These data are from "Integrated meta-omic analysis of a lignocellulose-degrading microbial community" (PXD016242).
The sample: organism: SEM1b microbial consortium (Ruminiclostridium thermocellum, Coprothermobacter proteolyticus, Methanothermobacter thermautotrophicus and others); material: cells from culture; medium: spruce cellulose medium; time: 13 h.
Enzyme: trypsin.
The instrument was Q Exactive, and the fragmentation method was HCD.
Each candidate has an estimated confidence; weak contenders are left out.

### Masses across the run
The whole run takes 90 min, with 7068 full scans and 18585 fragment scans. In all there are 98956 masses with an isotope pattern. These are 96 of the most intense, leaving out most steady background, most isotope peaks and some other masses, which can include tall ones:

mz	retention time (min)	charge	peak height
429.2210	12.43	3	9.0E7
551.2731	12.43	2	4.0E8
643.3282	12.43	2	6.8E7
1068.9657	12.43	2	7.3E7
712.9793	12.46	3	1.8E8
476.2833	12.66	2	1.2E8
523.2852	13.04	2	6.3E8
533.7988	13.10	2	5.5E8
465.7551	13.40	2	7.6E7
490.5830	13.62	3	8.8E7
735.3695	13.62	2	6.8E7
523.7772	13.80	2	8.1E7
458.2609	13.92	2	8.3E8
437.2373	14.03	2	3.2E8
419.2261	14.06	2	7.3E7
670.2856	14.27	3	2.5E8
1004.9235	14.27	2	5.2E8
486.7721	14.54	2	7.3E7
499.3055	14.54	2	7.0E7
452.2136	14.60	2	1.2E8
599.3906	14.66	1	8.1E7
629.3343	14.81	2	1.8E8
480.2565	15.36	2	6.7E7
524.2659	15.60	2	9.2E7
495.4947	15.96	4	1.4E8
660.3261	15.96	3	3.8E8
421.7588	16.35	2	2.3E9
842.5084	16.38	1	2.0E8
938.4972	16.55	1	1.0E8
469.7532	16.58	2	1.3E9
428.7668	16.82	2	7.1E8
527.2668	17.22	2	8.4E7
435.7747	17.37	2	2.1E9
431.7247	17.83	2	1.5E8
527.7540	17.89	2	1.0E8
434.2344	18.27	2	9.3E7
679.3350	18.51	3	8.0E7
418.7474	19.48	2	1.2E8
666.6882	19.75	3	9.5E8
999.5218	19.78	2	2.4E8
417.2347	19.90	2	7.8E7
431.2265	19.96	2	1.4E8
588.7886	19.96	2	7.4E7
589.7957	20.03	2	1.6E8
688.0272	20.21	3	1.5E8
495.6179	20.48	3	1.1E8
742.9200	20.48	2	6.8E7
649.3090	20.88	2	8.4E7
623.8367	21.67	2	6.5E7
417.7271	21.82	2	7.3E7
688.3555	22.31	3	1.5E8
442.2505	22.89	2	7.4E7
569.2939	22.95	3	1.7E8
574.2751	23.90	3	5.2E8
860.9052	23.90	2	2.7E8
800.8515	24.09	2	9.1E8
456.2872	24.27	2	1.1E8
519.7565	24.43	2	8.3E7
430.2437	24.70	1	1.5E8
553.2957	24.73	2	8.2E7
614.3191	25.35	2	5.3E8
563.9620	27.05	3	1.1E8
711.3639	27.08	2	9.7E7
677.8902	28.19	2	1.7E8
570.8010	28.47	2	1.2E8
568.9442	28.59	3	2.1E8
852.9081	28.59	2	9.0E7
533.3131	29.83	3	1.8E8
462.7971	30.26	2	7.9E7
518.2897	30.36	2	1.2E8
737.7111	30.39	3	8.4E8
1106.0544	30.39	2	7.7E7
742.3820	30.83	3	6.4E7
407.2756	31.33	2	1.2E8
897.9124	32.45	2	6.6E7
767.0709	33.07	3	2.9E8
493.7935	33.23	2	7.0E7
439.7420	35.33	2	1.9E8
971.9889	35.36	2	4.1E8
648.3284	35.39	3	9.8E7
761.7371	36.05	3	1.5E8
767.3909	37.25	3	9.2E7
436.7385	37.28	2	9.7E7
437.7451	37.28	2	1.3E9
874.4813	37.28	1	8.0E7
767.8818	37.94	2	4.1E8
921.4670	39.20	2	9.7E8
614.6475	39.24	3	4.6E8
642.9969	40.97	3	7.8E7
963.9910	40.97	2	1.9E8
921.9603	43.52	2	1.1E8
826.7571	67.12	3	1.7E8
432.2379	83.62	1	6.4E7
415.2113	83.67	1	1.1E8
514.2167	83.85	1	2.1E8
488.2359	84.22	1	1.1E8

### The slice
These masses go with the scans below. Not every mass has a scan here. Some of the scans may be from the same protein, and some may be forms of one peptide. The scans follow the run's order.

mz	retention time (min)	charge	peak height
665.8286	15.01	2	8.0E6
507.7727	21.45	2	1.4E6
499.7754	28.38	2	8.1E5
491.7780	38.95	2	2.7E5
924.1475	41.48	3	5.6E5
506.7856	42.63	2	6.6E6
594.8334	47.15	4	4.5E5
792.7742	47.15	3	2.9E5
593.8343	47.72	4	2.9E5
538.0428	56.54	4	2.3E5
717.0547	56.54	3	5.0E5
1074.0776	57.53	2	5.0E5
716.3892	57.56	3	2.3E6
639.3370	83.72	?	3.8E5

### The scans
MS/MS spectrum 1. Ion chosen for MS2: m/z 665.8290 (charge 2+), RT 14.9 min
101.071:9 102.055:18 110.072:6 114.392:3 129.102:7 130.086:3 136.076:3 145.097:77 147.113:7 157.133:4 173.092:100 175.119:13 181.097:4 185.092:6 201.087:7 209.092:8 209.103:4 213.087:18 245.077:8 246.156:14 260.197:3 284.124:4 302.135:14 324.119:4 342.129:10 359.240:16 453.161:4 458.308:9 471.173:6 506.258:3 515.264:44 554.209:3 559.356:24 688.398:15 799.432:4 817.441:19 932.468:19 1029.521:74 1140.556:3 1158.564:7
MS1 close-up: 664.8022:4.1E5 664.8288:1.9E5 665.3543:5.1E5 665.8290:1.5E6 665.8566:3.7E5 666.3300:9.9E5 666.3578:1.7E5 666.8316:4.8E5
Call: TAEPDEETVIAR
Est. probability: 99%
Alternatives: none
From: Flavodoxin domain-containing protein (Cthe_3142, A3DK58, Acetivibrio thermocellus)
Labelled peaks:
mz,ion
175.119,y_1
246.156,y_2
359.240,y_3
458.308,y_4
559.356,y_5
688.398,y_6
817.441,y_7
932.468,y_8
1029.521,y_9
515.264,y_9 2+
1158.564,y_10
173.092,b_2
302.135,b_3
799.432,y_7-H2O
506.258,y_9-H2O 2+
1140.556,y_10-H2O
284.124,b_3-H2O
145.097,a_2
185.092,internal-PD-CO
201.087,internal-AE
213.087,internal-PD
245.077,internal-DE
324.119,internal-EPD-H2O
342.129,internal-EPD
471.173,internal-EPDE
102.055,immonium E

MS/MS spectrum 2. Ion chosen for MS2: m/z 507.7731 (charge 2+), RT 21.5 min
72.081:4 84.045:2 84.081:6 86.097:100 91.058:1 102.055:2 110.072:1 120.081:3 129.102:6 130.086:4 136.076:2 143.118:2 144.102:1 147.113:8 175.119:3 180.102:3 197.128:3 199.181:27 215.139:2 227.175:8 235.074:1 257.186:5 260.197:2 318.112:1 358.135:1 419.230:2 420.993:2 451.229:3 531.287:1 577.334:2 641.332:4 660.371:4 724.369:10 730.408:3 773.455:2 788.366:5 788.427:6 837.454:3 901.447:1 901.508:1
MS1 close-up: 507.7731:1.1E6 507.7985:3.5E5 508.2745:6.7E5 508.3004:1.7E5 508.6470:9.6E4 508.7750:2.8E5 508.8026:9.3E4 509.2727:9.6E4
Call: ILM[Oxidation]SM[Oxidation]FLK
Est. probability: 99%
Alternatives: none
From: Flavodoxin domain-containing protein (Cthe_3142, A3DK58, Acetivibrio thermocellus)
Labelled peaks:
mz,ion
147.113,y_1
260.197,y_2
641.332,y_5
788.366,y_6
901.447,y_7
451.229,y_7 2+
227.175,b_2
129.102,y_1-H2O
130.086,y_1-NH3
577.334,y_5-CH4SO
724.369,y_6-CH4SO
837.454,y_7-CH4SO
419.230,y_7-CH4SO 2+
199.181,a_2
235.074,internal-M[Oxidation]S
84.081,immonium K-NH3
86.097,immonium L/I
120.081,immonium F

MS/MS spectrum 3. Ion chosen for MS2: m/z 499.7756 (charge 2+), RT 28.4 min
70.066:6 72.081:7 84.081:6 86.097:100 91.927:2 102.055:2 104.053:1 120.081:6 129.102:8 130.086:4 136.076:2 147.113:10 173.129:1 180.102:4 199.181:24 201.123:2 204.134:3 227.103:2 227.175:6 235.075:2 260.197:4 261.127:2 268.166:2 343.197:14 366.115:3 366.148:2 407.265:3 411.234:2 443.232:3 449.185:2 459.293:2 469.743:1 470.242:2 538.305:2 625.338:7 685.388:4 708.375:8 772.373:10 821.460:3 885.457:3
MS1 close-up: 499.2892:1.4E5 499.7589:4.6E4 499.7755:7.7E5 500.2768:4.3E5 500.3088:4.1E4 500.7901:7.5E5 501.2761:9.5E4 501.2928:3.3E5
Compared with scan 2, the neutral mass is about 16.00 Da lighter. The peaks in common include scan 2's b_2, y_1 and y_2. Moved by the same mass, divided by the ion's charge: scan 2's y_5 to 625.338, y_6 to 772.373, y_7 to 885.457, y_7 2+ to 443.232.
Call: ILM[Oxidation]SMFLK
Est. probability: 99%
Alternatives: none
From: Flavodoxin domain-containing protein (Cthe_3142, A3DK58, Acetivibrio thermocellus)
Labelled peaks:
mz,ion
147.113,y_1
260.197,y_2
407.265,y_3
538.305,y_4
625.338,y_5
772.373,y_6
885.457,y_7
443.232,y_7 2+
227.175,b_2
129.102,y_1-H2O
130.086,y_1-NH3
708.375,y_6-CH4SO
821.460,y_7-CH4SO
411.234,y_7-CH4SO 2+
199.181,a_2
235.075,internal-M[Oxidation]S
261.127,internal-LM[Oxidation]
366.115,internal-M[Oxidation]SM
366.148,internal-SMF
84.081,immonium K-NH3
86.097,immonium L/I
104.053,immonium M
120.081,immonium F

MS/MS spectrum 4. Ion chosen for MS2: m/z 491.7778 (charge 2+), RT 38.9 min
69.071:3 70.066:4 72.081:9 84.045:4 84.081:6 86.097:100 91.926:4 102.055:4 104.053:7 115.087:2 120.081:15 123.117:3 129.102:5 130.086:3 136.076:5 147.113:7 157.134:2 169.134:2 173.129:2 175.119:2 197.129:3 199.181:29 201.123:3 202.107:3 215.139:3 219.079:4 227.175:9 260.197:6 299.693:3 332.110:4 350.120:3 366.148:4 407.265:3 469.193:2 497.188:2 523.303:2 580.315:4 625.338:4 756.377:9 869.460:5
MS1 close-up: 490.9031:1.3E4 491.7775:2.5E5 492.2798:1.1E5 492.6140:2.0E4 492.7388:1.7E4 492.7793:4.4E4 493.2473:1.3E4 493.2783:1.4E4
Against scan 3, the neutral mass is about 16.00 Da lighter. Shared peaks include that scan's b_2, y_1, y_2, y_3 and y_5. Shifted by that mass: scan 3's y_6 to 756.377, y_7 to 869.460.
Call: ILMSMFLK
Est. probability: 99%
Alternatives: none
From: Flavodoxin domain-containing protein (Cthe_3142, A3DK58, Acetivibrio thermocellus)
Labelled peaks:
mz,ion
147.113,y_1
260.197,y_2
407.265,y_3
625.338,y_5
756.377,y_6
869.460,y_7
227.175,b_2
129.102,y_1-H2O
130.086,y_1-NH3
199.181,a_2
219.079,internal-MS
332.110,internal-MSM-H2O
350.120,internal-MSM
366.148,internal-SMF
497.188,internal-MSMF
84.081,immonium K-NH3
86.097,immonium L/I
104.053,immonium M
120.081,immonium F

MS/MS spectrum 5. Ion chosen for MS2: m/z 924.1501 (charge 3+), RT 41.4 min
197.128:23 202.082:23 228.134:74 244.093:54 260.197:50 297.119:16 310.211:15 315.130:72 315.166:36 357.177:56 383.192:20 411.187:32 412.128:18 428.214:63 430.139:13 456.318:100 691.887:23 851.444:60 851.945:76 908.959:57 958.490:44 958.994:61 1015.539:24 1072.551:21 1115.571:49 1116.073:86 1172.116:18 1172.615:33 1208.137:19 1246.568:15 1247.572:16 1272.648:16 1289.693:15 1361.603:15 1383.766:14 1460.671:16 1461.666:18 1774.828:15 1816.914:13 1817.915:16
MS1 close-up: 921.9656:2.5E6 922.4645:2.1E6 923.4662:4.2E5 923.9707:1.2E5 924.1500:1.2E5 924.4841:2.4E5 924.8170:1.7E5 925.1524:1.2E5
Call: INEAISNIVN[Deamidated]GFDGVREENLEPVLK
Est. probability: 85%
Alternatives: other, probability 15%
From: Flavodoxin domain-containing protein (Cthe_3142, A3DK58, Acetivibrio thermocellus)
Labelled peaks:
mz,ion
260.197,y_2
456.318,y_4
691.887,y_12 2+
851.444,y_15 2+
1816.914,y_16
908.959,y_16 2+
958.490,y_17 2+
1115.571,y_20 2+
1172.116,y_21 2+
228.134,b_2
357.177,b_3
428.214,b_4
411.187,b_4-NH3
197.128,internal-PV
202.082,internal-SN
244.093,internal-NE
297.119,internal-NEA-H2O
310.211,internal-PVL
315.130,internal-NEA
315.166,internal-ISN
851.945,y_15 2+ isotope
958.994,y_17 2+ isotope
1116.073,y_20 2+ isotope
1172.615,y_21 2+ isotope
1817.915,y_16 isotope

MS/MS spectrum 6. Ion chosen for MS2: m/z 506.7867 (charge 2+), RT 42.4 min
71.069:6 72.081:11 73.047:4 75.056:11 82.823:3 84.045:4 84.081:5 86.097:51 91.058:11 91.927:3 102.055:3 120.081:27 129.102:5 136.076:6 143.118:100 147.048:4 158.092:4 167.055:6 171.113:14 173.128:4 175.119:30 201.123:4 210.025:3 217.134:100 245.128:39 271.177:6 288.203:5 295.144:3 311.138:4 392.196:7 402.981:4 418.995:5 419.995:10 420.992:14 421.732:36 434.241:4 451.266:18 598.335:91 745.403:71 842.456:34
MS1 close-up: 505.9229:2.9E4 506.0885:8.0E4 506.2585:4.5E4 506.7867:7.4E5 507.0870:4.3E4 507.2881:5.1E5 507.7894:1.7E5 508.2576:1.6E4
Call: GIPFFYLR
Est. probability: 95%
Alternatives: none
From: Flavodoxin domain-containing protein (Cthe_3142, A3DK58, Acetivibrio thermocellus)
Labelled peaks:
mz,ion
175.119,y_1
288.203,y_2
451.266,y_3
598.335,y_4
745.403,y_5
842.456,y_6
421.732,y_6 2+
171.113,b_2
158.092,y_1-NH3
271.177,y_2-NH3
434.241,y_3-NH3
143.118,a_2
217.134,internal-PF-CO
245.128,internal-PF
295.144,internal-FF
311.138,internal-FY
392.196,internal-PFF
86.097,immonium L/I
120.081,immonium F
136.076,immonium Y

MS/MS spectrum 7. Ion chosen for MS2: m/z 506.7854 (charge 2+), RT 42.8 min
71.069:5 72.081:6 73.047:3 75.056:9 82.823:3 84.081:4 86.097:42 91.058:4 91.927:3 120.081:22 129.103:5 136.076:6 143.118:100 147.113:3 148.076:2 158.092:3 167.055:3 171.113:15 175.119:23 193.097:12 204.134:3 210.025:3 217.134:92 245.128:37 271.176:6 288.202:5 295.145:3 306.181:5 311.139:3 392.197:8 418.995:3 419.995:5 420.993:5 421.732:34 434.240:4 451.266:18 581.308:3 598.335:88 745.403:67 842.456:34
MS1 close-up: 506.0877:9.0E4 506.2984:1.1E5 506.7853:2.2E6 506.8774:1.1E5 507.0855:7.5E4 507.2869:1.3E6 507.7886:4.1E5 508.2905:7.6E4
The same precursor as scan 6 and at about the same time. Recurring here: scan 6's b_2, y_1, y_2, y_3, y_4, y_5, y_6 and y_6 2+.
Call: GIPFFYLR
Est. probability: 98%
Alternatives: none
From: Flavodoxin domain-containing protein (Cthe_3142, A3DK58, Acetivibrio thermocellus)
Labelled peaks:
mz,ion
175.119,y_1
288.202,y_2
451.266,y_3
598.335,y_4
745.403,y_5
842.456,y_6
421.732,y_6 2+
171.113,b_2
158.092,y_1-NH3
271.176,y_2-NH3
434.240,y_3-NH3
581.308,y_4-NH3
143.118,a_2
217.134,internal-PF-CO
245.128,internal-PF
295.145,internal-FF
311.139,internal-FY
392.197,internal-PFF
86.097,immonium L/I
120.081,immonium F
136.076,immonium Y

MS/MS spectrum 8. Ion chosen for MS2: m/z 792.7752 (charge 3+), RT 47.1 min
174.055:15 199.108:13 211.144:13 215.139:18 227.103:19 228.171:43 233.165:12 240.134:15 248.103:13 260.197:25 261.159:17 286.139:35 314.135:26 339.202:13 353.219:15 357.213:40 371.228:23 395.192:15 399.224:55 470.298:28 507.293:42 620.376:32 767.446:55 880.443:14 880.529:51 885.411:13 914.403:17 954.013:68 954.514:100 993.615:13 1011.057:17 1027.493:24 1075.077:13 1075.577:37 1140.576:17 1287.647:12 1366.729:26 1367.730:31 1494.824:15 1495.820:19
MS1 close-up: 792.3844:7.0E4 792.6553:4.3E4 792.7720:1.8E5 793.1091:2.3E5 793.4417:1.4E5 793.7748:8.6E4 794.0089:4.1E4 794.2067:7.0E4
Call: VKELPESVKDEEIIFLGW[Trp->Kynurenin]LK
Est. probability: 90%
Alternatives: none
From: Flavodoxin domain-containing protein (Cthe_3142, A3DK58, Acetivibrio thermocellus)
Labelled peaks:
mz,ion
260.197,y_2
507.293,y_4
620.376,y_5
767.446,y_6
880.529,y_7
993.615,y_8
1366.729,y_11
1494.824,y_12
954.013,y_16 2+
1075.077,y_18 2+
228.171,b_2
357.213,b_3
470.298,b_4
211.144,b_2-NH3
339.202,b_3-H2O
199.108,internal-PE-CO
227.103,internal-PE
233.165,internal-IF-CO
248.103,internal-GW[Trp->Kynurenin]
261.159,internal-IF
314.135,internal-PES
353.219,internal-KEL-H2O
371.228,internal-KEL
954.514,y_16 2+ isotope
1367.730,y_11 isotope
1495.820,y_12 isotope

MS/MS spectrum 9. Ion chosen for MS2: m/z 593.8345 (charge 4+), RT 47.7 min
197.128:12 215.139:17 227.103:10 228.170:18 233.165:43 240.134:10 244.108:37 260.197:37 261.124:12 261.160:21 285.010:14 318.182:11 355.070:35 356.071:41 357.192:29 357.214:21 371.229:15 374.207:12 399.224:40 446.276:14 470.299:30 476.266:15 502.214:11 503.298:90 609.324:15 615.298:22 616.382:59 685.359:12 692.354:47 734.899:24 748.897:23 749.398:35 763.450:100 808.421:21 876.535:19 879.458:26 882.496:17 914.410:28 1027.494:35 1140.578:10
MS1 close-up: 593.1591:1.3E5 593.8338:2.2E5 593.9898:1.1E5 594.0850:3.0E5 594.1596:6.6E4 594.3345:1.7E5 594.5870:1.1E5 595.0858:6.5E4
Relative to scan 8, this peptide measures about 3.99 Da lighter. Shared peaks include that scan's b_2, b_3, b_4 and y_2. Moved by the same mass: that scan's y_4 to 503.298, y_5 to 616.382, y_6 to 763.450, y_7 to 876.535.
Call: VKELPESVKDEEIIFLGWLK
Est. probability: 99%
Alternatives: none
From: Flavodoxin domain-containing protein (Cthe_3142, A3DK58, Acetivibrio thermocellus)
Labelled peaks:
mz,ion
260.197,y_2
446.276,y_3
503.298,y_4
616.382,y_5
763.450,y_6
876.535,y_7
228.170,b_2
357.214,b_3
470.299,b_4
882.496,b_8
692.354,b_12 2+
748.897,b_13 2+
227.103,internal-PE
233.165,internal-IF-CO
244.108,internal-GW
261.160,internal-IF
318.182,internal-FLG
357.192,internal-LGW
371.229,internal-KEL
502.214,internal-KDEE
749.398,b_13 2+ isotope

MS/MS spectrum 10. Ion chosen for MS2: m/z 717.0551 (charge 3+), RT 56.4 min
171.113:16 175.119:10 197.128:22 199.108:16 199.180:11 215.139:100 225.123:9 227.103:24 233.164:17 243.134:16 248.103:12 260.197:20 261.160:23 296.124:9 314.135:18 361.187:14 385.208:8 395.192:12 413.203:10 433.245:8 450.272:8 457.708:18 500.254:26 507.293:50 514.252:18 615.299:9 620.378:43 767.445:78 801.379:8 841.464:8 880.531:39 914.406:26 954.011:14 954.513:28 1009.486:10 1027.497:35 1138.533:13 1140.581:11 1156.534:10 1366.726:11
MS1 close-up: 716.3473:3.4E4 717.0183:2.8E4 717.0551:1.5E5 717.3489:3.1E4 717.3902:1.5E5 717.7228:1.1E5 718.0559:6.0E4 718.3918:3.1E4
Compared with scan 8, this peptide measures about 227.16 Da lighter. Shared peaks include scan 8's y_2, y_4, y_5, y_6, y_7, y_11 and y_16 2+. Shifted by that mass: scan 8's b_4 to 243.134 (b_2 here).
Call: ELPESVKDEEIIFLGW[Trp->Kynurenin]LK
Est. probability: 90%
Alternatives: none
From: Flavodoxin domain-containing protein (Cthe_3142, A3DK58, Acetivibrio thermocellus)
Labelled peaks:
mz,ion
260.197,y_2
450.272,y_3
507.293,y_4
620.378,y_5
767.445,y_6
880.531,y_7
1366.726,y_11
954.011,y_16 2+
243.134,b_2
1027.497,b_9
514.252,b_9 2+
1156.534,b_10
433.245,y_3-NH3
225.123,b_2-H2O
1009.486,b_9-H2O
1138.533,b_10-H2O
215.139,a_2
171.113,internal-LG
199.108,internal-PE-CO
227.103,internal-PE
233.164,internal-IF-CO
248.103,internal-GW[Trp->Kynurenin]
261.160,internal-IF
296.124,internal-PES-H2O
314.135,internal-PES
361.187,internal-LGW[Trp->Kynurenin]
413.203,internal-PESV
954.513,y_16 2+ isotope

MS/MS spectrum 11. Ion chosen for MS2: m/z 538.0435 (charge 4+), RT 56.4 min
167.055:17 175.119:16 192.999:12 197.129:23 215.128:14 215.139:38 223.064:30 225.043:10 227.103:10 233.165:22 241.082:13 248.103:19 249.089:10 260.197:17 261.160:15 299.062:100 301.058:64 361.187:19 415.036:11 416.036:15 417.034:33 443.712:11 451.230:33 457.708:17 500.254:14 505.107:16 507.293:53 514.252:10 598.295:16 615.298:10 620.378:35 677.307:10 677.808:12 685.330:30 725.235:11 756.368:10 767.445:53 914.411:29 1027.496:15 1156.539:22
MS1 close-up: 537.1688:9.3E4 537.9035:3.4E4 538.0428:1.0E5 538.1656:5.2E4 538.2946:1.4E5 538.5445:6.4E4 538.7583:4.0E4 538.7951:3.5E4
Call: ELPESVKDEEIIFLGW[Trp->Kynurenin]LK
Est. probability: 40%
Alternatives: other, probability 60%
From: Flavodoxin domain-containing protein (Cthe_3142, A3DK58, Acetivibrio thermocellus), if the peptide is right
Labelled peaks:
mz,ion
260.197,y_2
507.293,y_4
620.378,y_5
767.445,y_6
1027.496,b_9
514.252,b_9 2+
1156.539,b_10
215.139,a_2
361.187,internal-LGW[Trp->Kynurenin]

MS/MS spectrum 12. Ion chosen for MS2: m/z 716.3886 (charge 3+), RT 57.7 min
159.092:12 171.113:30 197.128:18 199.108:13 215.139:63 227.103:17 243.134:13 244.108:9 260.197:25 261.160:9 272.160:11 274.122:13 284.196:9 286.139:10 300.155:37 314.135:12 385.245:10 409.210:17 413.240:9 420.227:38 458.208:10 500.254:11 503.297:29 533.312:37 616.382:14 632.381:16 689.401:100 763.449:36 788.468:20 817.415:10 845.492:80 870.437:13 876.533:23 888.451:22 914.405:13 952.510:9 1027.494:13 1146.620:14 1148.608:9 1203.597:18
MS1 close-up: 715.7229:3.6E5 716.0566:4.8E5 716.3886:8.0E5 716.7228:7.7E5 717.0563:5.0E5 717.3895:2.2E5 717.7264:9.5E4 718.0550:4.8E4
Call: ELPESVKDEEIIFLGWLK selected as M+2
Est. probability: 90%
Alternatives: none
From: Flavodoxin domain-containing protein (Cthe_3142, A3DK58, Acetivibrio thermocellus)
Labelled peaks:
mz,ion
260.197,y_2
503.297,y_4
616.382,y_5
763.449,y_6
876.533,y_7
243.134,b_2
1027.494,b_9
215.139,a_2
314.135,internal-PES
159.092,immonium W

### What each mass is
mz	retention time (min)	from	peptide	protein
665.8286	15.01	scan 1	TAEPDEETVIAR	Flavodoxin domain-containing protein (A3DK58)
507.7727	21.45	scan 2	ILM[Oxidation]SM[Oxidation]FLK	Flavodoxin domain-containing protein (A3DK58)
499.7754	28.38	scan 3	ILM[Oxidation]SMFLK	Flavodoxin domain-containing protein (A3DK58)
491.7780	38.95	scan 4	ILMSMFLK	Flavodoxin domain-containing protein (A3DK58)
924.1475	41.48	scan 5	INEAISNIVN[Deamidated]GFDGVREENLEPVLK	Flavodoxin domain-containing protein (A3DK58)
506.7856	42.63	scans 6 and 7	GIPFFYLR	Flavodoxin domain-containing protein (A3DK58)
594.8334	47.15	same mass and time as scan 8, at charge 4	VKELPESVKDEEIIFLGW[Trp->Kynurenin]LK	Flavodoxin domain-containing protein (A3DK58)
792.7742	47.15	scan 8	VKELPESVKDEEIIFLGW[Trp->Kynurenin]LK	Flavodoxin domain-containing protein (A3DK58)
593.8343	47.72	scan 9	VKELPESVKDEEIIFLGWLK	Flavodoxin domain-containing protein (A3DK58)
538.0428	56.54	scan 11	ELPESVKDEEIIFLGW[Trp->Kynurenin]LK (only a guess)	Flavodoxin domain-containing protein (A3DK58), if the peptide is right
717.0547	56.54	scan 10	ELPESVKDEEIIFLGW[Trp->Kynurenin]LK	Flavodoxin domain-containing protein (A3DK58)
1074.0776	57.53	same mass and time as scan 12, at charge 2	ELPESVKDEEIIFLGWLK selected as M+2	Flavodoxin domain-containing protein (A3DK58)
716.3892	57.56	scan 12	ELPESVKDEEIIFLGWLK selected as M+2	Flavodoxin domain-containing protein (A3DK58)
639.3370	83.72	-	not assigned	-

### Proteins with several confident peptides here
- Scans 1, 2, 3, 4, 5, 6, 7, 8, 9, 10 and 12: 6 peptides of Flavodoxin domain-containing protein (Cthe_3142, A3DK58, Acetivibrio thermocellus). These scans cover residues 30-49, 75-86, 91-98, 113-120 and 132-156 of its 162 residues. Scan 11 may belong here too.